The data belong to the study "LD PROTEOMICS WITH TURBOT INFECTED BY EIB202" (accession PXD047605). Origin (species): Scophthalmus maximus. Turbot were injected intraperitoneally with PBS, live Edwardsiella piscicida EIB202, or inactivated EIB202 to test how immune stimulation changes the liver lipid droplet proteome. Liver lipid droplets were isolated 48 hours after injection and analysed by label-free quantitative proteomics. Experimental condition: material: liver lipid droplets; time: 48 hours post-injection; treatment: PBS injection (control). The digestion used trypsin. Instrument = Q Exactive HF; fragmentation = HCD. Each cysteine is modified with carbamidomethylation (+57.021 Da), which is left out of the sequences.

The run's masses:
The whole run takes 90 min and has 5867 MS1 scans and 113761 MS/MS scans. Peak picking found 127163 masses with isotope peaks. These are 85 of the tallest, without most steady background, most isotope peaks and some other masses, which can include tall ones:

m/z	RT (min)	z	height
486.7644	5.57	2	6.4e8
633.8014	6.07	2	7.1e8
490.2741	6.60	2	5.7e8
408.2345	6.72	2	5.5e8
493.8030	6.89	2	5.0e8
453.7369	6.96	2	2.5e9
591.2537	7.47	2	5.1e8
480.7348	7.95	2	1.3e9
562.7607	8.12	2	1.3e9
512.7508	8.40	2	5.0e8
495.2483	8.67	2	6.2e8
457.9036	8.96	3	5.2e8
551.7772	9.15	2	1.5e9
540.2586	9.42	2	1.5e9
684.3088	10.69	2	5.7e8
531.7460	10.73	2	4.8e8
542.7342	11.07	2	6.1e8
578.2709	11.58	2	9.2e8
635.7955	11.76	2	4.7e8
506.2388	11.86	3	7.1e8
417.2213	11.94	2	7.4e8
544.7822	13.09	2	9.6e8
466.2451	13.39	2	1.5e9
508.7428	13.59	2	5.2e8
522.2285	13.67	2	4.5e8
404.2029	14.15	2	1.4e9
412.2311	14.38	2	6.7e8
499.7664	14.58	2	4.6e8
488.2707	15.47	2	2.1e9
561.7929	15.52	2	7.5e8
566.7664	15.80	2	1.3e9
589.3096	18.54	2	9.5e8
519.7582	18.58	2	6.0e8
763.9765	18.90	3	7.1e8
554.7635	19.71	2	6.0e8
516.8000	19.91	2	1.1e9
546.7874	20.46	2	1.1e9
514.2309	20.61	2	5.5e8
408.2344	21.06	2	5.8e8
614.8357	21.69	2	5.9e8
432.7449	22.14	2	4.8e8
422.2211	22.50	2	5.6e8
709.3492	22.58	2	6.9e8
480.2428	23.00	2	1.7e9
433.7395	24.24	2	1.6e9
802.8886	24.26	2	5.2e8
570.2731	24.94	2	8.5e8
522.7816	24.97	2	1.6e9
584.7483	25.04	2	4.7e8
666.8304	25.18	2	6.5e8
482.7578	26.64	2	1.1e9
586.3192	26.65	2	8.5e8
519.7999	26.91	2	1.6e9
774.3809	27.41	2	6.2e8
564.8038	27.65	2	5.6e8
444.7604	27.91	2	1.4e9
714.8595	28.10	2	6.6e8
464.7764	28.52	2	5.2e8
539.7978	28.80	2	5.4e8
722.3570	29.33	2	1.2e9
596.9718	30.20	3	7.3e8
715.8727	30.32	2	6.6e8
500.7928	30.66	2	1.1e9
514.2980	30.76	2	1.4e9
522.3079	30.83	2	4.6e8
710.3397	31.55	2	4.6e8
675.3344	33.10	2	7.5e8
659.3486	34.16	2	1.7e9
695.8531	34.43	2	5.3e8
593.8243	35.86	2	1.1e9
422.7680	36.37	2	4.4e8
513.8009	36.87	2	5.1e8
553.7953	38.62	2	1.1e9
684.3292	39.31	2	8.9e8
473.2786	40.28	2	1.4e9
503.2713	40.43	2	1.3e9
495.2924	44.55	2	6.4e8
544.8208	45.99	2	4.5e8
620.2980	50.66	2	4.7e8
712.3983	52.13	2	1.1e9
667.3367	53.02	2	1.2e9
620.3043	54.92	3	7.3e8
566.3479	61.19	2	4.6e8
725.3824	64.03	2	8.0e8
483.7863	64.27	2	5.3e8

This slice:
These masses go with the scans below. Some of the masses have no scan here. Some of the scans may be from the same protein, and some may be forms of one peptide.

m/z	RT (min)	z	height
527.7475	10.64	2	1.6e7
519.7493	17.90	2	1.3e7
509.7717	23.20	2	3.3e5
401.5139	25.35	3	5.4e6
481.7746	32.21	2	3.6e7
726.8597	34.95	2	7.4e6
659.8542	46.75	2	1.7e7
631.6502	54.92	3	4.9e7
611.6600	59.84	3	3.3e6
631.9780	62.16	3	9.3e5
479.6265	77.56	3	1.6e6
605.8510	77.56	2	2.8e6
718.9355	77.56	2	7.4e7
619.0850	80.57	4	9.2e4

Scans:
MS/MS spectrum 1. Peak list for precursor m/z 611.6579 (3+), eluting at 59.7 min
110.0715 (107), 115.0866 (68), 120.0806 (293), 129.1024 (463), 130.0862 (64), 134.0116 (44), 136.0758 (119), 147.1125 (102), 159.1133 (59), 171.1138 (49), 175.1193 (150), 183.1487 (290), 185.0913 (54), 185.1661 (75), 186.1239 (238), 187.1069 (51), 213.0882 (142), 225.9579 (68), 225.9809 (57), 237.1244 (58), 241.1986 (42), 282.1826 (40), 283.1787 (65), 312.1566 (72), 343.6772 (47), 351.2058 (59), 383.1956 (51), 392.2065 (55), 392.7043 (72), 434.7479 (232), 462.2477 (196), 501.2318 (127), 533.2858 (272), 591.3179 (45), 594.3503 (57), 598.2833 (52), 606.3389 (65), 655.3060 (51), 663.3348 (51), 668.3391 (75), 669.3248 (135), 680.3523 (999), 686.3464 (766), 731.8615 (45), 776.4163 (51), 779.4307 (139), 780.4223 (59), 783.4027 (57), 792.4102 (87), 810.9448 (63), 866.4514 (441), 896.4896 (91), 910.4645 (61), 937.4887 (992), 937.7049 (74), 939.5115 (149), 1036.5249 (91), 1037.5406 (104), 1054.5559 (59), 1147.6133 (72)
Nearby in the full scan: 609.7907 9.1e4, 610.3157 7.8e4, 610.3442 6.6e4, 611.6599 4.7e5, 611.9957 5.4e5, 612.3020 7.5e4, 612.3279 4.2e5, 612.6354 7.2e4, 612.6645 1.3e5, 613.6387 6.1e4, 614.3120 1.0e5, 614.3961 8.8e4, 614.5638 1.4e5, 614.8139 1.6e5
Proposed peptide: GKPTSTNPIASVFAWTR
P(correct): 0.99
Peaks accounted for:
110.0715 107 ?
115.0866 68 ?
120.0806 293 imm. F
129.1024 463 ?
130.0862 64 ?
134.0116 44 ?
136.0758 119 ?
147.1125 102 ?
159.1133 59 internal SV-CO
171.1138 49 ?
175.1193 150 y1
183.1487 290 ?
185.0913 54 ?
185.1661 75 ?
186.1239 238 b2
187.1069 51 internal SV
213.0882 142 ?
225.9579 68 ?
225.9809 57 ?
237.1244 58 ?
241.1986 42 ?
282.1826 40 internal PIA
283.1787 65 b3
312.1566 72 ?
343.6772 47 b7++
351.2058 59 ?
383.1956 51 b8-H2O++
392.2065 55 b8++
392.7043 72 ?
434.7479 232 ?
462.2477 196 y3
501.2318 127 internal PTSTN
533.2858 272 y4
591.3179 45 ?
594.3503 57 ?
598.2833 52 internal PTSTNP
606.3389 65 ?
655.3060 51 ?
663.3348 51 y5-NH3
668.3391 75 b7-H2O
669.3248 135 b7-NH3
680.3523 999 y5
686.3464 766 b7
731.8615 45 ?
776.4163 51 ?
779.4307 139 y6
780.4223 59 ?
783.4027 57 b8
792.4102 87 ?
810.9448 63 ?
866.4514 441 y7
896.4896 91 b9
910.4645 61 ?
937.4887 992 y8
937.7049 74 ?
939.5115 149 ?
1036.5249 91 ?
1037.5406 104 b11-NH3
1054.5559 59 b11
1147.6133 72 y10

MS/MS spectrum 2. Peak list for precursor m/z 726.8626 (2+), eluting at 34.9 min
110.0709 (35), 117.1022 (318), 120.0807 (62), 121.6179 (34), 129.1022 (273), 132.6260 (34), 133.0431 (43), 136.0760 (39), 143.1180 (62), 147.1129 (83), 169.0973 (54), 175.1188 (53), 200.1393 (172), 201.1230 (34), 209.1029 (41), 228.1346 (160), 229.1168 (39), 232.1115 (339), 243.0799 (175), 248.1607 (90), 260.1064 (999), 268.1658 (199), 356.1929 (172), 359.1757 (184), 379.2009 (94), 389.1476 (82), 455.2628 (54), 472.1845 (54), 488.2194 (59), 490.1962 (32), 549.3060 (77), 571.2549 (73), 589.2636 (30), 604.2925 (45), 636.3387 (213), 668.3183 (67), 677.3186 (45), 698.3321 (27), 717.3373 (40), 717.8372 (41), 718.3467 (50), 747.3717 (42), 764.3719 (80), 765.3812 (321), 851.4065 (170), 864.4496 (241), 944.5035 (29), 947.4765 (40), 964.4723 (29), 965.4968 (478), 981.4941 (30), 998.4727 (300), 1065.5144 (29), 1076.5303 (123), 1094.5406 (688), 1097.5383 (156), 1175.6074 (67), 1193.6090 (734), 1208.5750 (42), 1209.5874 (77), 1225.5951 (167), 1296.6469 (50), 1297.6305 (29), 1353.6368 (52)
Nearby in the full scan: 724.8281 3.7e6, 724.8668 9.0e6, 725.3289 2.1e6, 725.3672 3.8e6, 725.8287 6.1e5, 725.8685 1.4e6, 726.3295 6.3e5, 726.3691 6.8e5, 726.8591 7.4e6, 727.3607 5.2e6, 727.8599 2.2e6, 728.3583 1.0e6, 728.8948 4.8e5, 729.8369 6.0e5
Proposed peptide: VCVETVESGLMTK
P(correct): 0.90
Peaks accounted for:
110.0709 35 ?
117.1022 318 ?
120.0807 62 ?
121.6179 34 ?
129.1022 273 y1-H2O
132.6260 34 ?
133.0431 43 imm. C(cam)
136.0760 39 ?
143.1180 62 ?
147.1129 83 y1
169.0973 54 ?
175.1188 53 ?
200.1393 172 ?
201.1230 34 internal TV
209.1029 41 ?
228.1346 160 ?
229.1168 39 internal VE
232.1115 339 a2
243.0799 175 ?
248.1607 90 y2
260.1064 999 b2
268.1658 199 ?
356.1929 172 ?
359.1757 184 b3
379.2009 94 y3
389.1476 82 internal CVE
455.2628 54 ?
472.1845 54 ?
488.2194 59 b4
490.1962 32 internal CVET
549.3060 77 y5
571.2549 73 b5-H2O
589.2636 30 b5
604.2925 45 ?
636.3387 213 y6
668.3183 67 y12-H2O++
677.3186 45 y12++
698.3321 27 ?
717.3373 40 ?
717.8372 41 ?
718.3467 50 parent-NH3++
747.3717 42 y7-H2O
764.3719 80 ?
765.3812 321 y7
851.4065 170 ?
864.4496 241 y8
944.5035 29 ?
947.4765 40 ?
964.4723 29 ?
965.4968 478 y9
981.4941 30 ?
998.4727 300 ?
1065.5144 29 ?
1076.5303 123 y10-H2O
1094.5406 688 y10
1097.5383 156 ?
1175.6074 67 y11-H2O
1193.6090 734 y11
1208.5750 42 ?
1209.5874 77 ?
1225.5951 167 ?
1296.6469 50 ?
1297.6305 29 ?
1353.6368 52 y12

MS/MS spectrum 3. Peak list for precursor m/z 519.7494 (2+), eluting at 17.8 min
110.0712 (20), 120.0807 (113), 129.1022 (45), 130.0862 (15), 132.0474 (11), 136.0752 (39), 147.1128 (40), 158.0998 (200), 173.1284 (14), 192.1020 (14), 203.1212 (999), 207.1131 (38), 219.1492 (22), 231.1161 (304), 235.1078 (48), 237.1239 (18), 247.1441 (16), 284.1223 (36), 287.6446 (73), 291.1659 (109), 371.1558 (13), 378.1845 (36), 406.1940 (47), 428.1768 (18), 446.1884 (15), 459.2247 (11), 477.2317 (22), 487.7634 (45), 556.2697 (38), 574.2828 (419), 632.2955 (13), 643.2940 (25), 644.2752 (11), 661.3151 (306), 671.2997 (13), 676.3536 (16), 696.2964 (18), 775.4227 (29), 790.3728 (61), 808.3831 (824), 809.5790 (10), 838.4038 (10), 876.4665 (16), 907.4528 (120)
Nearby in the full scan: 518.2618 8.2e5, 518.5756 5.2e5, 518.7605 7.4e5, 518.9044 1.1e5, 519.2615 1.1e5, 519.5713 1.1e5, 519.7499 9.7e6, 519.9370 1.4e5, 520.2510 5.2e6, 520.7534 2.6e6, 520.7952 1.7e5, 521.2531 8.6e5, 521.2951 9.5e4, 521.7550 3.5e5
Proposed peptide: MVFSPADGSK
P(correct): 0.99
Peaks accounted for:
110.0712 20 ?
120.0807 113 imm. F
129.1022 45 y1-H2O
130.0862 15 y1-NH3
132.0474 11 ?
136.0752 39 ?
147.1128 40 y1
158.0998 200 ?
173.1284 14 ?
192.1020 14 ?
203.1212 999 a2
207.1131 38 internal FS-CO
219.1492 22 internal VF-CO
231.1161 304 b2
235.1078 48 internal FS
237.1239 18 ?
247.1441 16 internal VF
284.1223 36 internal PAD
287.6446 73 y6++
291.1659 109 y3
371.1558 13 internal SPAD
378.1845 36 b3
406.1940 47 y4
428.1768 18 internal PADGS
446.1884 15 ?
459.2247 11 y5-H2O
477.2317 22 y5
487.7634 45 ?
556.2697 38 y6-H2O
574.2828 419 y6
632.2955 13 ?
643.2940 25 ?
644.2752 11 ?
661.3151 306 y7
671.2997 13 ?
676.3536 16 ?
696.2964 18 ?
775.4227 29 ?
790.3728 61 y8-H2O
808.3831 824 y8
809.5790 10 ?
838.4038 10 ?
876.4665 16 ?
907.4528 120 y9

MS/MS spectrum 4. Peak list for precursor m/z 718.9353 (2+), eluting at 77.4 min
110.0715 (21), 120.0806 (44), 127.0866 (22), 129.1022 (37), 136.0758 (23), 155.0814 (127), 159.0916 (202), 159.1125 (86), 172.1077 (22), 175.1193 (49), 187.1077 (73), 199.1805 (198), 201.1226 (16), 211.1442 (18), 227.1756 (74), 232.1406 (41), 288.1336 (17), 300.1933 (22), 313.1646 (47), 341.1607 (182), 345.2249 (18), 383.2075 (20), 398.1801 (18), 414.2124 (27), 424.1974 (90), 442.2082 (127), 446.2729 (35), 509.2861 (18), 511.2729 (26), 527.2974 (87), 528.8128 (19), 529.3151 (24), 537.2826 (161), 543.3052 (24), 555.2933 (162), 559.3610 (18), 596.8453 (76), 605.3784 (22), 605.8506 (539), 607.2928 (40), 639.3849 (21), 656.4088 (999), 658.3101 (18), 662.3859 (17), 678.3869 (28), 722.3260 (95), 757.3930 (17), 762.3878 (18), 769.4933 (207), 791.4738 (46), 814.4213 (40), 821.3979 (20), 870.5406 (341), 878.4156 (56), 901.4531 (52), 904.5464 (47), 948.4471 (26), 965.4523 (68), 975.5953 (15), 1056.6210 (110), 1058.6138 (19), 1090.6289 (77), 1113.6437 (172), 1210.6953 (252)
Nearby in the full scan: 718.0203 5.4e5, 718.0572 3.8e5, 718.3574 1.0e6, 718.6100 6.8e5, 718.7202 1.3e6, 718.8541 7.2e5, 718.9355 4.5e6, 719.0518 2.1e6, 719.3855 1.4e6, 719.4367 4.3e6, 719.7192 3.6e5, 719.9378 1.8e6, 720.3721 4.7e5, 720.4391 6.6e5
Proposed peptide: LIPGWTLPITIGR
P(correct): 0.99
Peaks accounted for:
110.0715 21 ?
120.0806 44 ?
127.0866 22 internal PG-CO
129.1022 37 ?
136.0758 23 ?
155.0814 127 internal PG
159.0916 202 imm. W
159.1125 86 ?
172.1077 22 ?
175.1193 49 y1
187.1077 73 ?
199.1805 198 a2
201.1226 16 ?
211.1442 18 internal IP
227.1756 74 b2
232.1406 41 y2
288.1336 17 internal WT
300.1933 22 ?
313.1646 47 ?
341.1607 182 internal PGW
345.2249 18 y3
383.2075 20 ?
398.1801 18 ?
414.2124 27 ?
424.1974 90 ?
442.2082 127 internal PGWT
446.2729 35 y4
509.2861 18 ?
511.2729 26 ?
527.2974 87 ?
528.8128 19 y9++
529.3151 24 y9++ M+1
537.2826 161 ?
543.3052 24 ?
555.2933 162 internal PGWTL
559.3610 18 y5
596.8453 76 y11-H2O++
605.3784 22 ?
605.8506 539 y11++
607.2928 40 ?
639.3849 21 y6-NH3
656.4088 999 y6
658.3101 18 ?
662.3859 17 ?
678.3869 28 ?
722.3260 95 ?
757.3930 17 ?
762.3878 18 ?
769.4933 207 y7
791.4738 46 ?
814.4213 40 ?
821.3979 20 ?
870.5406 341 y8
878.4156 56 ?
901.4531 52 ?
904.5464 47 ?
948.4471 26 ?
965.4523 68 ?
975.5953 15 ?
1056.6210 110 y9
1058.6138 19 ?
1090.6289 77 ?
1113.6437 172 y10
1210.6953 252 y11
Likely interfering peptide: SVLLQHILADVSGVDWM[Oxidation]VR, charge 3, m/z 718.72; its peaks: 187.1077 = b2 | 300.1933 = b3 | 722.3260 = y5 | 791.4738 = b7 | 821.3979 = y6 | 878.4156 = y7 | 965.4523 = y8 | 975.5953 = b9 | 1090.6289 = b10

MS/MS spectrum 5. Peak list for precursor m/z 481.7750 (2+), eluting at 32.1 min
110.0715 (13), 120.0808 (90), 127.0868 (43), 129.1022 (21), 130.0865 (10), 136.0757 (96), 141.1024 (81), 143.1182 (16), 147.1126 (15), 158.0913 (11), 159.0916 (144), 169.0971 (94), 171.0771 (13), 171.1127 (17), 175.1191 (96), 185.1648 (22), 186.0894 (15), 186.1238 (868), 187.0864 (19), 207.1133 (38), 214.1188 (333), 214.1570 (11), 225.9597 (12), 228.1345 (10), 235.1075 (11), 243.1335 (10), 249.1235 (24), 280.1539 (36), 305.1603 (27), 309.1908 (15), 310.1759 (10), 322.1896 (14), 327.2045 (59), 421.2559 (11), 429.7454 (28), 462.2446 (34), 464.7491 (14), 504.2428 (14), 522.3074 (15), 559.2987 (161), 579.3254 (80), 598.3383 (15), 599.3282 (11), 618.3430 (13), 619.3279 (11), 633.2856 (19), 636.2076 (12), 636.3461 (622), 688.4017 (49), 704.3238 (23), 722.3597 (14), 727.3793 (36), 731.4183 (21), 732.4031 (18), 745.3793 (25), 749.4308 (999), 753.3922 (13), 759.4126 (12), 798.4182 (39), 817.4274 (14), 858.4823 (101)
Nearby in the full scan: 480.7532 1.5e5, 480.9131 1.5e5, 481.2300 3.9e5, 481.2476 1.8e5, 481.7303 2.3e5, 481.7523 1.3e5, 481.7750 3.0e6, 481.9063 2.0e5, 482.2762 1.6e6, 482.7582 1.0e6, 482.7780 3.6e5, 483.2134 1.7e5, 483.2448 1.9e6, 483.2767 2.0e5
Proposed peptide: NVLGGTVFR
P(correct): 0.99
Peaks accounted for:
110.0715 13 ?
120.0808 90 imm. F
127.0868 43 ?
129.1022 21 ?
130.0865 10 ?
136.0757 96 ?
141.1024 81 ?
143.1182 16 internal LG-CO
147.1126 15 ?
158.0913 11 y1-NH3
159.0916 144 ?
169.0971 94 ?
171.0771 13 ?
171.1127 17 internal LG
175.1191 96 y1
185.1648 22 ?
186.0894 15 ?
186.1238 868 a2
187.0864 19 ?
207.1133 38 ?
214.1188 333 b2
214.1570 11 ?
225.9597 12 ?
228.1345 10 internal LGG
235.1075 11 ?
243.1335 10 ?
249.1235 24 ?
280.1539 36 ?
305.1603 27 y2-NH3
309.1908 15 b3-H2O
310.1759 10 b3-NH3
322.1896 14 y2
327.2045 59 b3
421.2559 11 y3
429.7454 28 ?
462.2446 34 ?
464.7491 14 ?
504.2428 14 ?
522.3074 15 y4
559.2987 161 ?
579.3254 80 y5
598.3383 15 ?
599.3282 11 ?
618.3430 13 ?
619.3279 11 ?
633.2856 19 ?
636.2076 12 ?
636.3461 622 y6
688.4017 49 ?
704.3238 23 ?
722.3597 14 ?
727.3793 36 ?
731.4183 21 y7-H2O
732.4031 18 y7-NH3
745.3793 25 ?
749.4308 999 y7
753.3922 13 ?
759.4126 12 ?
798.4182 39 ?
817.4274 14 ?
858.4823 101 ?

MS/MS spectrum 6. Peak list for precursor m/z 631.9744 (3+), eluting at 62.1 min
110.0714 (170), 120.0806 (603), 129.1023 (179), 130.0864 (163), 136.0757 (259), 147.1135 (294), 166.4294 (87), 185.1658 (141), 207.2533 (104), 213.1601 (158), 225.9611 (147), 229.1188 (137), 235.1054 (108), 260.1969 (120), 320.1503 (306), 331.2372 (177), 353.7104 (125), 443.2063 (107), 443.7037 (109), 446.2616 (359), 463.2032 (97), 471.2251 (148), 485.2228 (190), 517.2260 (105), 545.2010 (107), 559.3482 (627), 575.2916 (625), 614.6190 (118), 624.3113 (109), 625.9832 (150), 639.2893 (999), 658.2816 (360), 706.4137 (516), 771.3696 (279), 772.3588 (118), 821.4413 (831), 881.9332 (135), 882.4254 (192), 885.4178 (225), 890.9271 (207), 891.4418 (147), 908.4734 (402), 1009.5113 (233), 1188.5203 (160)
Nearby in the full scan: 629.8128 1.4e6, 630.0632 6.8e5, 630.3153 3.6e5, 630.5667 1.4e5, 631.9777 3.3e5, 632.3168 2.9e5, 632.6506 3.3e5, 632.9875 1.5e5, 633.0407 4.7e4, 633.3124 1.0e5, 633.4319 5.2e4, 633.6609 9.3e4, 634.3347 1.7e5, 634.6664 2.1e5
Proposed peptide: LN[Deamidated]EHYINTSDFLDAIK
P(correct): 0.90
Peaks accounted for:
110.0714 170 imm. H
120.0806 603 imm. F
129.1023 179 y1-H2O
130.0864 163 y1-NH3
136.0757 259 imm. Y
147.1135 294 y1
166.4294 87 ?
185.1658 141 ?
207.2533 104 ?
213.1601 158 ?
225.9611 147 ?
229.1188 137 b2
235.1054 108 ?
260.1969 120 y2
320.1503 306 ?
331.2372 177 y3
353.7104 125 y6++
443.2063 107 b7++
443.7037 109 b7++ M+1
446.2616 359 y4
463.2032 97 ?
471.2251 148 ?
485.2228 190 b8-NH3++
517.2260 105 ?
545.2010 107 internal N[Deamidated]EHY
559.3482 627 y5
575.2916 625 ?
614.6190 118 ?
624.3113 109 ?
625.9832 150 parent-H2O+++
639.2893 999 ?
658.2816 360 b5
706.4137 516 y6
771.3696 279 b6
772.3588 118 ?
821.4413 831 y7
881.9332 135 ?
882.4254 192 ?
885.4178 225 b7
890.9271 207 y15++
891.4418 147 y8-NH3
908.4734 402 y8
1009.5113 233 y9
1188.5203 160 b10

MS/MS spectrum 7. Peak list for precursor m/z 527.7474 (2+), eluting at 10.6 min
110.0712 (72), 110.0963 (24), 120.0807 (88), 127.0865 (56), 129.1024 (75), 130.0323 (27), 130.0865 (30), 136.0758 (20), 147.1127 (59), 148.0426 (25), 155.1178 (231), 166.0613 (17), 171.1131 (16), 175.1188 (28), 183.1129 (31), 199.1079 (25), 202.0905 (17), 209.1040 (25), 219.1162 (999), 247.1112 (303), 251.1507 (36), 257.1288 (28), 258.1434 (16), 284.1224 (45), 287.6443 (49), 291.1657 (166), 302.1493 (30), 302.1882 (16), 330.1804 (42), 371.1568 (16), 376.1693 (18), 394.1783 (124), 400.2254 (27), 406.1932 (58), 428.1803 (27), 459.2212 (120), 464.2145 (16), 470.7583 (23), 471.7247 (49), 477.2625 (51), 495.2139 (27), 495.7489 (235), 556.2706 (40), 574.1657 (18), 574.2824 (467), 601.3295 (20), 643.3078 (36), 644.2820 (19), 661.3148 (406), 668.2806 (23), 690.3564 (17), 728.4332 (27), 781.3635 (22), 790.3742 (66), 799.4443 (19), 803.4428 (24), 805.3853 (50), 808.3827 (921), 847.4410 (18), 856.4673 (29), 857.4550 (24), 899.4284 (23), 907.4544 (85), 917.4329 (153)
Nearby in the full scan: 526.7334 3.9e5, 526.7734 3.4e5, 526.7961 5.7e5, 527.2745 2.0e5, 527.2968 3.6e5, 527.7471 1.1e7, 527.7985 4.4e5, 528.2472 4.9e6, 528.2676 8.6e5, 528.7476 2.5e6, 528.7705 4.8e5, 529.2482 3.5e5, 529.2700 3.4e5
Against scan 3, the neutral mass is about 16.00 Da heavier. Recurring here: scan 3's y1, y3, y4, y6, y6++, y7, y8 and y9. Shifted by that mass: scan 3's b2 to 247.1112, b3 to 394.1783.
Proposed peptide: M[Oxidation]VFSPADGSK
P(correct): 0.99
Peaks accounted for:
110.0712 72 ?
110.0963 24 ?
120.0807 88 imm. F
127.0865 56 ?
129.1024 75 y1-H2O
130.0323 27 ?
130.0865 30 y1-NH3
136.0758 20 ?
147.1127 59 y1
148.0426 25 ?
155.1178 231 ?
166.0613 17 ?
171.1131 16 ?
175.1188 28 ?
183.1129 31 b2-CH4SO
199.1079 25 ?
202.0905 17 ?
209.1040 25 ?
219.1162 999 a2
247.1112 303 b2
251.1507 36 ?
257.1288 28 ?
258.1434 16 ?
284.1224 45 internal PAD
287.6443 49 y6++
291.1657 166 y3
302.1493 30 ?
302.1882 16 ?
330.1804 42 b3-CH4SO
371.1568 16 internal SPAD
376.1693 18 b3-H2O
394.1783 124 b3
400.2254 27 ?
406.1932 58 y4
428.1803 27 internal PADGS
459.2212 120 y5-H2O
464.2145 16 ?
470.7583 23 ?
471.7247 49 ?
477.2625 51 ?
495.2139 27 ?
495.7489 235 parent-CH4SO++
556.2706 40 y6-H2O
574.1657 18 ?
574.2824 467 y6
601.3295 20 ?
643.3078 36 y7-H2O
644.2820 19 y7-NH3
661.3148 406 y7
668.2806 23 ?
690.3564 17 ?
728.4332 27 ?
781.3635 22 ?
790.3742 66 y8-H2O
799.4443 19 ?
803.4428 24 ?
805.3853 50 ?
808.3827 921 y8
847.4410 18 ?
856.4673 29 ?
857.4550 24 ?
899.4284 23 ?
907.4544 85 y9
917.4329 153 ?

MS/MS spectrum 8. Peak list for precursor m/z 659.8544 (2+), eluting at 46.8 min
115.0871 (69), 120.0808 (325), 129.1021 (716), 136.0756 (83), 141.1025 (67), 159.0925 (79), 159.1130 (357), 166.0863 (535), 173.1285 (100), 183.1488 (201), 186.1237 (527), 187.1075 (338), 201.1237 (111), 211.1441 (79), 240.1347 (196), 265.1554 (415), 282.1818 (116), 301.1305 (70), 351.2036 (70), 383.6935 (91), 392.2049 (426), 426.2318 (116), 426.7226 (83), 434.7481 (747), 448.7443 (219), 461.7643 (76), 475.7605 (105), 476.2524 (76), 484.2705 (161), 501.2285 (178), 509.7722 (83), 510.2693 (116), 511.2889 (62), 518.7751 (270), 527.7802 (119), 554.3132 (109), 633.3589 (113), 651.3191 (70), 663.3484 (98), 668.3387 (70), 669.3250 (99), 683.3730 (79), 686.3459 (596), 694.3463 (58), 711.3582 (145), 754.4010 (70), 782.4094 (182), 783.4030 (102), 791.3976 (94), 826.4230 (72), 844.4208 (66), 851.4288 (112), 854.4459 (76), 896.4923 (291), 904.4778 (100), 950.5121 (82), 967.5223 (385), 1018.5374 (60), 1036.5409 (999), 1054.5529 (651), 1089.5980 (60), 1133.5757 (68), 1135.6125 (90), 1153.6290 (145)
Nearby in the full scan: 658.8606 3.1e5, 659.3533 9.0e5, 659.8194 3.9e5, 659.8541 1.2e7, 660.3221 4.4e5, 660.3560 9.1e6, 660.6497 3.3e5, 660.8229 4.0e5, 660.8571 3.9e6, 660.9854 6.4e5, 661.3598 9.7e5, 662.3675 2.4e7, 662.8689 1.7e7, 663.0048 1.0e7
Compared with scan 1, this peptide measures about 514.26 Da lighter. The peaks in common include that scan's b2, b7, b8, b8++, b9 and b11. Moved by the same mass: that scan's y10 to 633.3589 (y6 here).
Proposed peptide: GKPTSTNPIASVF
P(correct): 0.99
Peaks accounted for:
115.0871 69 ?
120.0808 325 imm. F
129.1021 716 ?
136.0756 83 ?
141.1025 67 ?
159.0925 79 ?
159.1130 357 internal SV-CO
166.0863 535 y1
173.1285 100 ?
183.1488 201 internal PI-CO
186.1237 527 b2
187.1075 338 internal SV
201.1237 111 ?
211.1441 79 internal PI
240.1347 196 ?
265.1554 415 y2
282.1818 116 internal PIA
301.1305 70 ?
351.2036 70 ?
383.6935 91 b8-NH3++
392.2049 426 b8++
426.2318 116 internal TNPI
426.7226 83 ?
434.7481 747 ?
448.7443 219 b9++
461.7643 76 ?
475.7605 105 ?
476.2524 76 ?
484.2705 161 b10++
501.2285 178 internal PTSTN
509.7722 83 ?
510.2693 116 ?
511.2889 62 ?
518.7751 270 b11-H2O++
527.7802 119 b11++
554.3132 109 ?
633.3589 113 y6
651.3191 70 ?
663.3484 98 ?
668.3387 70 b7-H2O
669.3250 99 b7-NH3
683.3730 79 ?
686.3459 596 b7
694.3463 58 ?
711.3582 145 ?
754.4010 70 ?
782.4094 182 ?
783.4030 102 b8
791.3976 94 ?
826.4230 72 ?
844.4208 66 ?
851.4288 112 ?
854.4459 76 ?
896.4923 291 b9
904.4778 100 ?
950.5121 82 b10-NH3
967.5223 385 b10
1018.5374 60 y10-H2O
1036.5409 999 y10
1054.5529 651 b11
1089.5980 60 ?
1133.5757 68 y11
1135.6125 90 b12-H2O
1153.6290 145 b12

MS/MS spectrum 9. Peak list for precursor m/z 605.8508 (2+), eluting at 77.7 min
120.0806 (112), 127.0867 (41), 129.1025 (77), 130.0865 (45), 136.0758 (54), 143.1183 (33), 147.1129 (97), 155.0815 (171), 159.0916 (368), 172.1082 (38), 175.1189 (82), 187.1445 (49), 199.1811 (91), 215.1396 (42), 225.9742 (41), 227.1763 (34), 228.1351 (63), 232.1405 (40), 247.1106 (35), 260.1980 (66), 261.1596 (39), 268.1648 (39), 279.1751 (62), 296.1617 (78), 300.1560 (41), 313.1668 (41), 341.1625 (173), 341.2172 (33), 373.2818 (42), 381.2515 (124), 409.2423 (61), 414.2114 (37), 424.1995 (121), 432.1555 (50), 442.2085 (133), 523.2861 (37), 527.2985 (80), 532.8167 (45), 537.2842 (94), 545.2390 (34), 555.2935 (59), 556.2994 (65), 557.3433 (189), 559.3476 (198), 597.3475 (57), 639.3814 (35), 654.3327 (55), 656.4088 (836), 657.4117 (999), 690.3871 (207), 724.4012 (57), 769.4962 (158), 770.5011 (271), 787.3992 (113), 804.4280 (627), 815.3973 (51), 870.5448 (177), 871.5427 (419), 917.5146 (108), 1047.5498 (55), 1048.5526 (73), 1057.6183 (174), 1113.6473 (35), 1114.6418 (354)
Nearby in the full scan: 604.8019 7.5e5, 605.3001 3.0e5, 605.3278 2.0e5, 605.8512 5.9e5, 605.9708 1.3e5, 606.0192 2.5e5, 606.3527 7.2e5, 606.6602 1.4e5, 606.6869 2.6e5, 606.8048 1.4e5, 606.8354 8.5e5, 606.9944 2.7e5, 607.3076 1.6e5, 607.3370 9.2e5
Compared with scan 4, this peptide measures about 226.17 Da lighter. The two peak together, so the shorter may have broken off the longer in the ion source. The peaks in common include that scan's y1, y2, y6, y7, y8 and y10.
Proposed peptide: PGWTLPITIGR
P(correct): 0.99
Peaks accounted for:
120.0806 112 ?
127.0867 41 a2
129.1025 77 ?
130.0865 45 ?
136.0758 54 ?
143.1183 33 ?
147.1129 97 ?
155.0815 171 b2
159.0916 368 imm. W
172.1082 38 ?
175.1189 82 y1
187.1445 49 ?
199.1811 91 ?
215.1396 42 ?
225.9742 41 ?
227.1763 34 ?
228.1351 63 ?
232.1405 40 y2
247.1106 35 ?
260.1980 66 ?
261.1596 39 ?
268.1648 39 ?
279.1751 62 ?
296.1617 78 ?
300.1560 41 ?
313.1668 41 a3
341.1625 173 b3
341.2172 33 ?
373.2818 42 ?
381.2515 124 ?
409.2423 61 ?
414.2114 37 a4
424.1995 121 b4-H2O
432.1555 50 ?
442.2085 133 b4
523.2861 37 ?
527.2985 80 a5
532.8167 45 ?
537.2842 94 b5-H2O
545.2390 34 ?
555.2935 59 b5
556.2994 65 ?
557.3433 189 ?
559.3476 198 ?
597.3475 57 ?
639.3814 35 y6-NH3
654.3327 55 ?
656.4088 836 y6
657.4117 999 ?
690.3871 207 ?
724.4012 57 ?
769.4962 158 y7
770.5011 271 ?
787.3992 113 ?
804.4280 627 ?
815.3973 51 ?
870.5448 177 y8
871.5427 419 ?
917.5146 108 ?
1047.5498 55 ?
1048.5526 73 ?
1057.6183 174 ?
1113.6473 35 y10
1114.6418 354 ?

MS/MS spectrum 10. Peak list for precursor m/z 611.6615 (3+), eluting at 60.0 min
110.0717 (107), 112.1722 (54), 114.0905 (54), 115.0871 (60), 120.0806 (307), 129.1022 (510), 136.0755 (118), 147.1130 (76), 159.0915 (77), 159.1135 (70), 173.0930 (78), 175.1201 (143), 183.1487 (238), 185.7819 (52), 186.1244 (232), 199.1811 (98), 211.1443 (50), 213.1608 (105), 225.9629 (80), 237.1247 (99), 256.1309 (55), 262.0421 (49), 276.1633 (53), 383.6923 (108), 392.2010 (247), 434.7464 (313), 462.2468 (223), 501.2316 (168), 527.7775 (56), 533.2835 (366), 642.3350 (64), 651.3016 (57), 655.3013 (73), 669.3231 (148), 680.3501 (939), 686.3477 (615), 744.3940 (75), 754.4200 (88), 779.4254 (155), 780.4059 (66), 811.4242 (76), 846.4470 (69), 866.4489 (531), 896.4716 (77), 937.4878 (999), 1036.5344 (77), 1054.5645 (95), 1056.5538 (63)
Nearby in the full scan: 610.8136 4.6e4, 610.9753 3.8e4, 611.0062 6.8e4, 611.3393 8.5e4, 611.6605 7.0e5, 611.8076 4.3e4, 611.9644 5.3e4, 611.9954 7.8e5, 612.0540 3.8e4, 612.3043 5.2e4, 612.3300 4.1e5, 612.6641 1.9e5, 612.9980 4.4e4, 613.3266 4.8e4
Same precursor as scan 1 and at about the same time. Recurring here: scan 1's b11, y1, y3, y4, y5, y6, y7 and y8.
Proposed peptide: GKPTSTNPIASVFAWTR
P(correct): 0.99
Peaks accounted for:
110.0717 107 ?
112.1722 54 ?
114.0905 54 ?
115.0871 60 ?
120.0806 307 imm. F
129.1022 510 ?
136.0755 118 ?
147.1130 76 ?
159.0915 77 imm. W
159.1135 70 ?
173.0930 78 ?
175.1201 143 y1
183.1487 238 internal PI-CO
185.7819 52 ?
186.1244 232 b2
199.1811 98 ?
211.1443 50 internal PI
213.1608 105 ?
225.9629 80 ?
237.1247 99 ?
256.1309 55 ?
262.0421 49 ?
276.1633 53 y2
383.6923 108 b8-NH3++
392.2010 247 b8++
434.7464 313 ?
462.2468 223 y3
501.2316 168 internal PTSTN
527.7775 56 b11++
533.2835 366 y4
642.3350 64 b13-NH3++
651.3016 57 ?
655.3013 73 ?
669.3231 148 b7-NH3
680.3501 939 y5
686.3477 615 b7
744.3940 75 ?
754.4200 88 ?
779.4254 155 y6
780.4059 66 ?
811.4242 76 ?
846.4470 69 ?
866.4489 531 y7
896.4716 77 b9
937.4878 999 y8
1036.5344 77 b11-H2O
1054.5645 95 b11
1056.5538 63 ?

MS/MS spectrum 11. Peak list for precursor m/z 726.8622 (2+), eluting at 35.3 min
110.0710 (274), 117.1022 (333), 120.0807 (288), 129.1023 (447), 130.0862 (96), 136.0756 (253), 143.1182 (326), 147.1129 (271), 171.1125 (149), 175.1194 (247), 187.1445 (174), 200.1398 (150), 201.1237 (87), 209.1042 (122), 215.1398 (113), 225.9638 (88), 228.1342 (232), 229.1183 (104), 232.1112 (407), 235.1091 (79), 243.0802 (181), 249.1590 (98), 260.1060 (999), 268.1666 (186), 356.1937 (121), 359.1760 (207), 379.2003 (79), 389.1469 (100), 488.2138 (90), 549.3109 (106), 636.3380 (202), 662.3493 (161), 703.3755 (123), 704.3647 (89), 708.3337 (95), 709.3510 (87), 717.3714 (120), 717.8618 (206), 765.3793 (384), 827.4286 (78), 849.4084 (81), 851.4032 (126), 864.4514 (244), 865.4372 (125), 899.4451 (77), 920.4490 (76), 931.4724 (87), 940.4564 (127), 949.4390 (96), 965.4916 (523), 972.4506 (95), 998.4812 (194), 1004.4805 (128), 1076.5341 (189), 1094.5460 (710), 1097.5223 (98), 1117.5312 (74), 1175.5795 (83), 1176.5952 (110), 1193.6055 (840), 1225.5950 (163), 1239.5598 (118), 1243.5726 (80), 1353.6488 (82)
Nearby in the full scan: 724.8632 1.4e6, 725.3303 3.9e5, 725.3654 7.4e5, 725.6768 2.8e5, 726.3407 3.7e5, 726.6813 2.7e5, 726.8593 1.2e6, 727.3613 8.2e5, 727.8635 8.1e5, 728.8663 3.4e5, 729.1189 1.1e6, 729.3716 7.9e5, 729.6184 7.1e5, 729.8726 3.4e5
The same precursor as scan 2 and at about the same time. The peaks in common include that scan's y5, y6, y7, y8, y9, y10, y11 and y12.
Proposed peptide: VCVETVESGLMTK
P(correct): 0.90
Peaks accounted for:
110.0710 274 ?
117.1022 333 ?
120.0807 288 ?
129.1023 447 y1-H2O
130.0862 96 y1-NH3
136.0756 253 ?
143.1182 326 internal GL-CO
147.1129 271 y1
171.1125 149 internal GL
175.1194 247 ?
187.1445 174 ?
200.1398 150 ?
201.1237 87 internal TV
209.1042 122 ?
215.1398 113 ?
225.9638 88 ?
228.1342 232 ?
229.1183 104 internal VE
232.1112 407 a2
235.1091 79 ?
243.0802 181 ?
249.1590 98 ?
260.1060 999 b2
268.1666 186 ?
356.1937 121 ?
359.1760 207 b3
379.2003 79 y3
389.1469 100 internal CVE
488.2138 90 b4
549.3109 106 y5
636.3380 202 y6
662.3493 161 ?
703.3755 123 ?
704.3647 89 ?
708.3337 95 ?
709.3510 87 ?
717.3714 120 ?
717.8618 206 parent-H2O++
765.3793 384 y7
827.4286 78 ?
849.4084 81 ?
851.4032 126 ?
864.4514 244 y8
865.4372 125 ?
899.4451 77 ?
920.4490 76 ?
931.4724 87 ?
940.4564 127 ?
949.4390 96 ?
965.4916 523 y9
972.4506 95 ?
998.4812 194 ?
1004.4805 128 ?
1076.5341 189 y10-H2O
1094.5460 710 y10
1097.5223 98 ?
1117.5312 74 ?
1175.5795 83 y11-H2O
1176.5952 110 y11-NH3
1193.6055 840 y11
1225.5950 163 ?
1239.5598 118 ?
1243.5726 80 ?
1353.6488 82 y12

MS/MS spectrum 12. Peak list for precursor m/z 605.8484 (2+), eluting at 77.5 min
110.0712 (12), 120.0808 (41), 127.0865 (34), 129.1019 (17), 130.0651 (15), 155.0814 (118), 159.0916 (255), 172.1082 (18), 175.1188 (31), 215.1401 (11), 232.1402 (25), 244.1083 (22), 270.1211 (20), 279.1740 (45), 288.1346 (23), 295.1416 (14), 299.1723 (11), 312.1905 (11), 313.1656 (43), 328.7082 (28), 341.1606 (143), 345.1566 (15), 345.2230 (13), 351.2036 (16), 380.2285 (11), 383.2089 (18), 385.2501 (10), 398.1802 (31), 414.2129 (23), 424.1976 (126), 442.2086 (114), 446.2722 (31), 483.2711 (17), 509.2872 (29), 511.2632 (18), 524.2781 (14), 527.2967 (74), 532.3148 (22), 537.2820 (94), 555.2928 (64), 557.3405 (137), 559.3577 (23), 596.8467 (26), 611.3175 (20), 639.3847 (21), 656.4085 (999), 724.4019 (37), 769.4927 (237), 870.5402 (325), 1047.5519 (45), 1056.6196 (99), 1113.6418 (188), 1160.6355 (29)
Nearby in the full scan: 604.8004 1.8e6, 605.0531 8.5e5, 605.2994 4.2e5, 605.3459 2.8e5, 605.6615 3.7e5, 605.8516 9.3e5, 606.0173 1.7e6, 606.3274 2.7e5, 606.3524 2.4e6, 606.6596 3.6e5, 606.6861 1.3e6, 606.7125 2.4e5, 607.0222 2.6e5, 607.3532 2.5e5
Same precursor as scan 9 and at about the same time. Shared peaks include scan 9's b4, b5, y1, y2, y6, y7, y8 and y10.
Proposed peptide: PGWTLPITIGR
P(correct): 0.99
Peaks accounted for:
110.0712 12 ?
120.0808 41 ?
127.0865 34 a2
129.1019 17 ?
130.0651 15 ?
155.0814 118 b2
159.0916 255 imm. W
172.1082 18 ?
175.1188 31 y1
215.1401 11 internal TL
232.1402 25 y2
244.1083 22 internal GW
270.1211 20 internal WT-H2O
279.1740 45 ?
288.1346 23 internal WT
295.1416 14 ?
299.1723 11 ?
312.1905 11 internal TLP
313.1656 43 a3
328.7082 28 y6++
341.1606 143 b3
345.1566 15 internal GWT
345.2230 13 y3
351.2036 16 ?
380.2285 11 ?
383.2089 18 ?
385.2501 10 y7++
398.1802 31 ?
414.2129 23 a4
424.1976 126 b4-H2O
442.2086 114 b4
446.2722 31 y4
483.2711 17 ?
509.2872 29 ?
511.2632 18 ?
524.2781 14 ?
527.2967 74 a5
532.3148 22 ?
537.2820 94 b5-H2O
555.2928 64 b5
557.3405 137 ?
559.3577 23 y5
596.8467 26 parent-H2O++
611.3175 20 ?
639.3847 21 y6-NH3
656.4085 999 y6
724.4019 37 ?
769.4927 237 y7
870.5402 325 y8
1047.5519 45 ?
1056.6196 99 y9
1113.6418 188 y10
1160.6355 29 ?

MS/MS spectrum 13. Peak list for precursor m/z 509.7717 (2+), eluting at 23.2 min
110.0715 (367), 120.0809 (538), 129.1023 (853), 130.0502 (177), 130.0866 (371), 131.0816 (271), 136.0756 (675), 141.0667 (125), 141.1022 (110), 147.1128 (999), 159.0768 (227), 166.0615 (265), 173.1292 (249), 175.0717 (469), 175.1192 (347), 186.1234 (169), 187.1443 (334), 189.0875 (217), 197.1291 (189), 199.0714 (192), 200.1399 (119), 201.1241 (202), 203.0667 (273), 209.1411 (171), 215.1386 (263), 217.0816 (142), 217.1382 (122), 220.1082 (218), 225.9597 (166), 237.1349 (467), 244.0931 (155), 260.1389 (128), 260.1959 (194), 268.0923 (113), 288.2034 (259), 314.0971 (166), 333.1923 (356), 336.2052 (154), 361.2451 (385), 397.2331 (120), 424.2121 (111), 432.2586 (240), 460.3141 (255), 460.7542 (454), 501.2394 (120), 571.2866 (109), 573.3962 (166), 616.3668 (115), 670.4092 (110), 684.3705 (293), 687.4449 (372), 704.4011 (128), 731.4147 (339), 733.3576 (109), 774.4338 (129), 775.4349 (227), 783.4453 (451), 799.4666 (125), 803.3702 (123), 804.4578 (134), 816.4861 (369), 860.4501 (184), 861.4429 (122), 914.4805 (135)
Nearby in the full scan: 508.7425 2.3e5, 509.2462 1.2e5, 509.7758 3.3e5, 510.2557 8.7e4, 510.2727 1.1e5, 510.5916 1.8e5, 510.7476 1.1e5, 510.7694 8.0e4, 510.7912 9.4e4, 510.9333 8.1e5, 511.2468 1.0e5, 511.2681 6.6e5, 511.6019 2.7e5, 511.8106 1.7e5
Proposed peptide: DSENLVTIK
P(correct): 0.90
Peaks accounted for:
110.0715 367 ?
120.0809 538 ?
129.1023 853 y1-H2O
130.0502 177 ?
130.0866 371 y1-NH3
131.0816 271 ?
136.0756 675 ?
141.0667 125 ?
141.1022 110 ?
147.1128 999 y1
159.0768 227 ?
166.0615 265 ?
173.1292 249 ?
175.0717 469 a2
175.1192 347 ?
186.1234 169 ?
187.1443 334 ?
189.0875 217 ?
197.1291 189 ?
199.0714 192 ?
200.1399 119 ?
201.1241 202 ?
203.0667 273 b2
209.1411 171 ?
215.1386 263 ?
217.0816 142 ?
217.1382 122 ?
220.1082 218 ?
225.9597 166 ?
237.1349 467 ?
244.0931 155 ?
260.1389 128 ?
260.1959 194 y2
268.0923 113 ?
288.2034 259 ?
314.0971 166 b3-H2O
333.1923 356 ?
336.2052 154 ?
361.2451 385 y3
397.2331 120 ?
424.2121 111 ?
432.2586 240 ?
460.3141 255 y4
460.7542 454 ?
501.2394 120 ?
571.2866 109 ?
573.3962 166 y5
616.3668 115 ?
670.4092 110 y6-NH3
684.3705 293 ?
687.4449 372 y6
704.4011 128 ?
731.4147 339 ?
733.3576 109 ?
774.4338 129 ?
775.4349 227 ?
783.4453 451 ?
799.4666 125 y7-NH3
803.3702 123 ?
804.4578 134 ?
816.4861 369 y7
860.4501 184 ?
861.4429 122 ?
914.4805 135 ?
Likely interfering peptide: VHVIFNYK, charge 2, m/z 510.29; its peaks: 237.1349 = b2 | 336.2052 = b3 | 571.2866 = y4 | 684.3705 = y5 | 783.4453 = y6

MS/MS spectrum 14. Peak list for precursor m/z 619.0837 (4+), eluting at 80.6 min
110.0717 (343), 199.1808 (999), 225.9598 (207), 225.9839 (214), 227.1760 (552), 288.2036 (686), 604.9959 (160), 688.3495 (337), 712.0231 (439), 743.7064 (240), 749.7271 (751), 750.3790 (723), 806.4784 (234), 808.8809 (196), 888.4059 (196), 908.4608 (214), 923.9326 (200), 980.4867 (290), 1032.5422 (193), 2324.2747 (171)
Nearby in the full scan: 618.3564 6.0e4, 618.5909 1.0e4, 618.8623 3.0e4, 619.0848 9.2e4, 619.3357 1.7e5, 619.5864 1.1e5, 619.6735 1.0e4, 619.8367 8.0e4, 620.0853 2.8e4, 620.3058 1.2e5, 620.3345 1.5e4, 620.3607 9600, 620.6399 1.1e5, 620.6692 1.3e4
Proposed peptide: unidentified

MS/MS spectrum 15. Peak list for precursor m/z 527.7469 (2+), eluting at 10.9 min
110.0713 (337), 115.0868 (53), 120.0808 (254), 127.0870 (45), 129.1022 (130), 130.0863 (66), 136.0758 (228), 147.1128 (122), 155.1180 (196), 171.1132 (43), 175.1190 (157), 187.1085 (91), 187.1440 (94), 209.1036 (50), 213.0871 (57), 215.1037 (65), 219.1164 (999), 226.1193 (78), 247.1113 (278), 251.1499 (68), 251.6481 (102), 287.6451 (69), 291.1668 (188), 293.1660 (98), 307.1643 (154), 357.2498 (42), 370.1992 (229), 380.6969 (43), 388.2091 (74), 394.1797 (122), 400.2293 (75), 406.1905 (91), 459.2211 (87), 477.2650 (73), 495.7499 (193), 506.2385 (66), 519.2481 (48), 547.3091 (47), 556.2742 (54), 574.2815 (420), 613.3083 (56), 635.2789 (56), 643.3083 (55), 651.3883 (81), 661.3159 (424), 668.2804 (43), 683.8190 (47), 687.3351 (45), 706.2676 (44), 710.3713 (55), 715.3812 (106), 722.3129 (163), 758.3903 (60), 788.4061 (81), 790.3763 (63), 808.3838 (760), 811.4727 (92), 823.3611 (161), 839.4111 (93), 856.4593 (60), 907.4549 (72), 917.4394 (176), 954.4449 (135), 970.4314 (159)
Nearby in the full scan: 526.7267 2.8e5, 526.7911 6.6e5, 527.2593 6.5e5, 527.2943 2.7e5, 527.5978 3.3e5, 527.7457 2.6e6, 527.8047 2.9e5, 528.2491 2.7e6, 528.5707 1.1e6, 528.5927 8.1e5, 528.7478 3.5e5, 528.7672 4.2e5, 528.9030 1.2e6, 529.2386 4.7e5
The same precursor as scan 7 and at about the same time. Shared peaks include that scan's y1, y3, y4, y6, y6++, y7, y8 and y9.
Proposed peptide: M[Oxidation]VFSPADGSK
P(correct): 0.99
Peaks accounted for:
110.0713 337 ?
115.0868 53 ?
120.0808 254 imm. F
127.0870 45 ?
129.1022 130 y1-H2O
130.0863 66 y1-NH3
136.0758 228 ?
147.1128 122 y1
155.1180 196 ?
171.1132 43 ?
175.1190 157 ?
187.1085 91 ?
187.1440 94 ?
209.1036 50 ?
213.0871 57 ?
215.1037 65 ?
219.1164 999 a2
226.1193 78 ?
247.1113 278 b2
251.1499 68 ?
251.6481 102 ?
287.6451 69 y6++
291.1668 188 y3
293.1660 98 ?
307.1643 154 ?
357.2498 42 ?
370.1992 229 ?
380.6969 43 ?
388.2091 74 ?
394.1797 122 b3
400.2293 75 ?
406.1905 91 y4
459.2211 87 y5-H2O
477.2650 73 ?
495.7499 193 parent-CH4SO++
506.2385 66 ?
519.2481 48 ?
547.3091 47 ?
556.2742 54 y6-H2O
574.2815 420 y6
613.3083 56 ?
635.2789 56 ?
643.3083 55 y7-H2O
651.3883 81 ?
661.3159 424 y7
668.2804 43 ?
683.8190 47 ?
687.3351 45 ?
706.2676 44 ?
710.3713 55 ?
715.3812 106 ?
722.3129 163 ?
758.3903 60 ?
788.4061 81 ?
790.3763 63 y8-H2O
808.3838 760 y8
811.4727 92 ?
823.3611 161 ?
839.4111 93 ?
856.4593 60 ?
907.4549 72 y9
917.4394 176 ?
954.4449 135 ?
970.4314 159 ?
Likely interfering peptide: VDEYTGIEK, charge 2, m/z 527.26; its peaks: 215.1037 = b2 | 547.3091 = y5 | 710.3713 = y6 | 839.4111 = y7 | 954.4449 = y8

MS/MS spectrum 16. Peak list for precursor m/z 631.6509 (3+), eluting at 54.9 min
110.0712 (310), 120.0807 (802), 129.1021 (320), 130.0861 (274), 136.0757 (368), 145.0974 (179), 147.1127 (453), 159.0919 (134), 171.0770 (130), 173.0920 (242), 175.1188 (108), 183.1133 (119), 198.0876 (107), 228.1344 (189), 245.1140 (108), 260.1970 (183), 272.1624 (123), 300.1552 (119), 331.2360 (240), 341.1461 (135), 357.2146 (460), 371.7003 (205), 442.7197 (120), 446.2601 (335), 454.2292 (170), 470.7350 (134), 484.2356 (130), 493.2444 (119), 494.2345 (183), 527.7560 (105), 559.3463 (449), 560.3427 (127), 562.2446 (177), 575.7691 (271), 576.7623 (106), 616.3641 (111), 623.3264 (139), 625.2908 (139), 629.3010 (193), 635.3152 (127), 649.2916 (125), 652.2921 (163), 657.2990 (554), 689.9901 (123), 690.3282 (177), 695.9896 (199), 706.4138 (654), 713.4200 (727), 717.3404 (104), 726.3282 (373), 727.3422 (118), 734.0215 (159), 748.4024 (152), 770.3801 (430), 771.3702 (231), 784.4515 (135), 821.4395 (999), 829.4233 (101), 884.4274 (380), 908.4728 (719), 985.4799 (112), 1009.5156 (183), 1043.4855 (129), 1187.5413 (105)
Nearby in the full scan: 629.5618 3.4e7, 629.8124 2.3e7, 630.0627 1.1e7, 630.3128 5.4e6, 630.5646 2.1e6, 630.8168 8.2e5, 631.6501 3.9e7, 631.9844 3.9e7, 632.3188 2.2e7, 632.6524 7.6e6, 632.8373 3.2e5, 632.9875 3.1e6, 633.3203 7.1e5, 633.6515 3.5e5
Compared with scan 6, this peptide measures about 0.97 Da lighter. The peaks in common include scan 6's y2, y3, y4, y5, y6, y7, y8 and y9. Shifted by that mass, divided by the ion's charge: scan 6's b5 to 657.2990, b7 to 884.4274, b7++ to 442.7197, b10 to 1187.5413.
Proposed peptide: LNEHYINTSDFLDAIK
P(correct): 0.99
Peaks accounted for:
110.0712 310 imm. H
120.0807 802 imm. F
129.1021 320 y1-H2O
130.0861 274 y1-NH3
136.0757 368 imm. Y
145.0974 179 ?
147.1127 453 y1
159.0919 134 ?
171.0770 130 ?
173.0920 242 ?
175.1188 108 ?
183.1133 119 ?
198.0876 107 ?
228.1344 189 b2
245.1140 108 ?
260.1970 183 y2
272.1624 123 ?
300.1552 119 internal LDA
331.2360 240 y3
341.1461 135 ?
357.2146 460 ?
371.7003 205 ?
442.7197 120 b7++
446.2601 335 y4
454.2292 170 ?
470.7350 134 ?
484.2356 130 b8-H2O++
493.2444 119 b8++
494.2345 183 b4
527.7560 105 b9-H2O++
559.3463 449 y5
560.3427 127 ?
562.2446 177 ?
575.7691 271 ?
576.7623 106 ?
616.3641 111 ?
623.3264 139 ?
625.2908 139 ?
629.3010 193 a5
635.3152 127 ?
649.2916 125 ?
652.2921 163 ?
657.2990 554 b5
689.9901 123 ?
690.3282 177 ?
695.9896 199 ?
706.4138 654 y6
713.4200 727 ?
717.3404 104 ?
726.3282 373 ?
727.3422 118 ?
734.0215 159 ?
748.4024 152 ?
770.3801 430 b6
771.3702 231 ?
784.4515 135 ?
821.4395 999 y7
829.4233 101 ?
884.4274 380 b7
908.4728 719 y8
985.4799 112 b8
1009.5156 183 y9
1043.4855 129 ?
1187.5413 105 b10

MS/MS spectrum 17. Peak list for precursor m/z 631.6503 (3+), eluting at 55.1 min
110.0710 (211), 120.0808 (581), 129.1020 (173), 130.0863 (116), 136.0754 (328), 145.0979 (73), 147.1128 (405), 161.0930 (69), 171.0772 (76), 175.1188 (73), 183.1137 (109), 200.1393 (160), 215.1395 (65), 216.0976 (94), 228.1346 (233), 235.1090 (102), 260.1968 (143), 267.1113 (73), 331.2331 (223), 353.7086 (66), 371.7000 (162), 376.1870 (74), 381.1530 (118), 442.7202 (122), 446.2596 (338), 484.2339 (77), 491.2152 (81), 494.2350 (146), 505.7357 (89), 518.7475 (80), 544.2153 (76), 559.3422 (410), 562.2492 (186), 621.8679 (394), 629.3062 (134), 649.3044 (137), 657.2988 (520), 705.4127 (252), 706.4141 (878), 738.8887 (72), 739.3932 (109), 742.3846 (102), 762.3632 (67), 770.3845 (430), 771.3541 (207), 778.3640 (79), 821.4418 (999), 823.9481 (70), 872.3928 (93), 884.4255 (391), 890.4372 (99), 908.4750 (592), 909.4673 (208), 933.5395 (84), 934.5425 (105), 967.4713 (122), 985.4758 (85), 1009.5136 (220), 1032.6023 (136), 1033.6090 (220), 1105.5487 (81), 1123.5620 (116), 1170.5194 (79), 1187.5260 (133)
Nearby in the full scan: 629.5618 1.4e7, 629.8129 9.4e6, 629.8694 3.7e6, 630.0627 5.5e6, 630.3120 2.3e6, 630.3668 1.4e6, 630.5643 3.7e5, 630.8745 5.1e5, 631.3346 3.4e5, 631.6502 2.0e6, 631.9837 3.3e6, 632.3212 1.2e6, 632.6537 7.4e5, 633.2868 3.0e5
Same precursor as scan 16 and at about the same time. The peaks in common include that scan's y2, y3, y4, y5, y6, y7, y8 and y9.
Proposed peptide: LNEHYINTSDFLDAIK
P(correct): 0.99
Peaks accounted for:
110.0710 211 imm. H
120.0808 581 imm. F
129.1020 173 y1-H2O
130.0863 116 y1-NH3
136.0754 328 imm. Y
145.0979 73 ?
147.1128 405 y1
161.0930 69 ?
171.0772 76 ?
175.1188 73 ?
183.1137 109 ?
200.1393 160 a2
215.1395 65 ?
216.0976 94 internal NT
228.1346 233 b2
235.1090 102 ?
260.1968 143 y2
267.1113 73 ?
331.2331 223 y3
353.7086 66 y6++
371.7000 162 ?
376.1870 74 internal DFL
381.1530 118 internal NEH
442.7202 122 b7++
446.2596 338 y4
484.2339 77 b8-H2O++
491.2152 81 internal DFLD
494.2350 146 b4
505.7357 89 ?
518.7475 80 ?
544.2153 76 internal NEHY
559.3422 410 y5
562.2492 186 ?
621.8679 394 ?
629.3062 134 a5
649.3044 137 ?
657.2988 520 b5
705.4127 252 ?
706.4141 878 y6
738.8887 72 ?
739.3932 109 ?
742.3846 102 a6
762.3632 67 ?
770.3845 430 b6
771.3541 207 ?
778.3640 79 ?
821.4418 999 y7
823.9481 70 ?
872.3928 93 ?
884.4255 391 b7
890.4372 99 y15++
908.4750 592 y8
909.4673 208 ?
933.5395 84 ?
934.5425 105 ?
967.4713 122 b8-H2O
985.4758 85 b8
1009.5136 220 y9
1032.6023 136 ?
1033.6090 220 ?
1105.5487 81 y10-H2O
1123.5620 116 y10
1170.5194 79 b10-NH3
1187.5260 133 b10

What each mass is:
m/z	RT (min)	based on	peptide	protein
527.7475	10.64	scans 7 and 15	M[Oxidation]VFSPADGSK	isocitrate dehydrogenase (NADP(+)) (A0A8D3CNK2)
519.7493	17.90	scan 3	MVFSPADGSK	isocitrate dehydrogenase (NADP(+)) (A0A8D3CNK2)
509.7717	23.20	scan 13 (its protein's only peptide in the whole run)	DSENLVTIK	kpna1 (rests on one peptide)
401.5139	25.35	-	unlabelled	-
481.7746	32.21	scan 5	NVLGGTVFR	isocitrate dehydrogenase (NADP(+)) (A0A8D3CNK2)
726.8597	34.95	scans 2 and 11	VCVETVESGLMTK	isocitrate dehydrogenase (NADP(+)) (A0A8D3CNK2)
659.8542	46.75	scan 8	GKPTSTNPIASVF	isocitrate dehydrogenase (NADP(+)) (A0A8D3CNK2)
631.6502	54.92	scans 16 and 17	LNEHYINTSDFLDAIK	isocitrate dehydrogenase (NADP(+)) (A0A8D3CNK2)
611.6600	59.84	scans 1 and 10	GKPTSTNPIASVFAWTR	isocitrate dehydrogenase (NADP(+)) (A0A8D3CNK2)
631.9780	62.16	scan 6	LN[Deamidated]EHYINTSDFLDAIK	isocitrate dehydrogenase (NADP(+)) (A0A8D3CNK2)
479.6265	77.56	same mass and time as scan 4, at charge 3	LIPGWTLPITIGR	isocitrate dehydrogenase (NADP(+)) (A0A8D3CNK2)
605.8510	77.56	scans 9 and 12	PGWTLPITIGR	isocitrate dehydrogenase (NADP(+)) (A0A8D3CNK2)
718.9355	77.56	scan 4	LIPGWTLPITIGR	isocitrate dehydrogenase (NADP(+)) (A0A8D3CNK2)
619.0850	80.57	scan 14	unlabelled	-

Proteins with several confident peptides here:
- Scans 1, 2, 3, 4, 5, 6, 7, 8, 9, 10, 11, 12, 15, 16 and 17: 8 peptides of isocitrate dehydrogenase (NADP(+)) (LOC118302645, A0A8D3CNK2). These scans cover residues 271-279, 290-302, 324-333, 491-507, 531-543 and 557-572 of its 581 residues.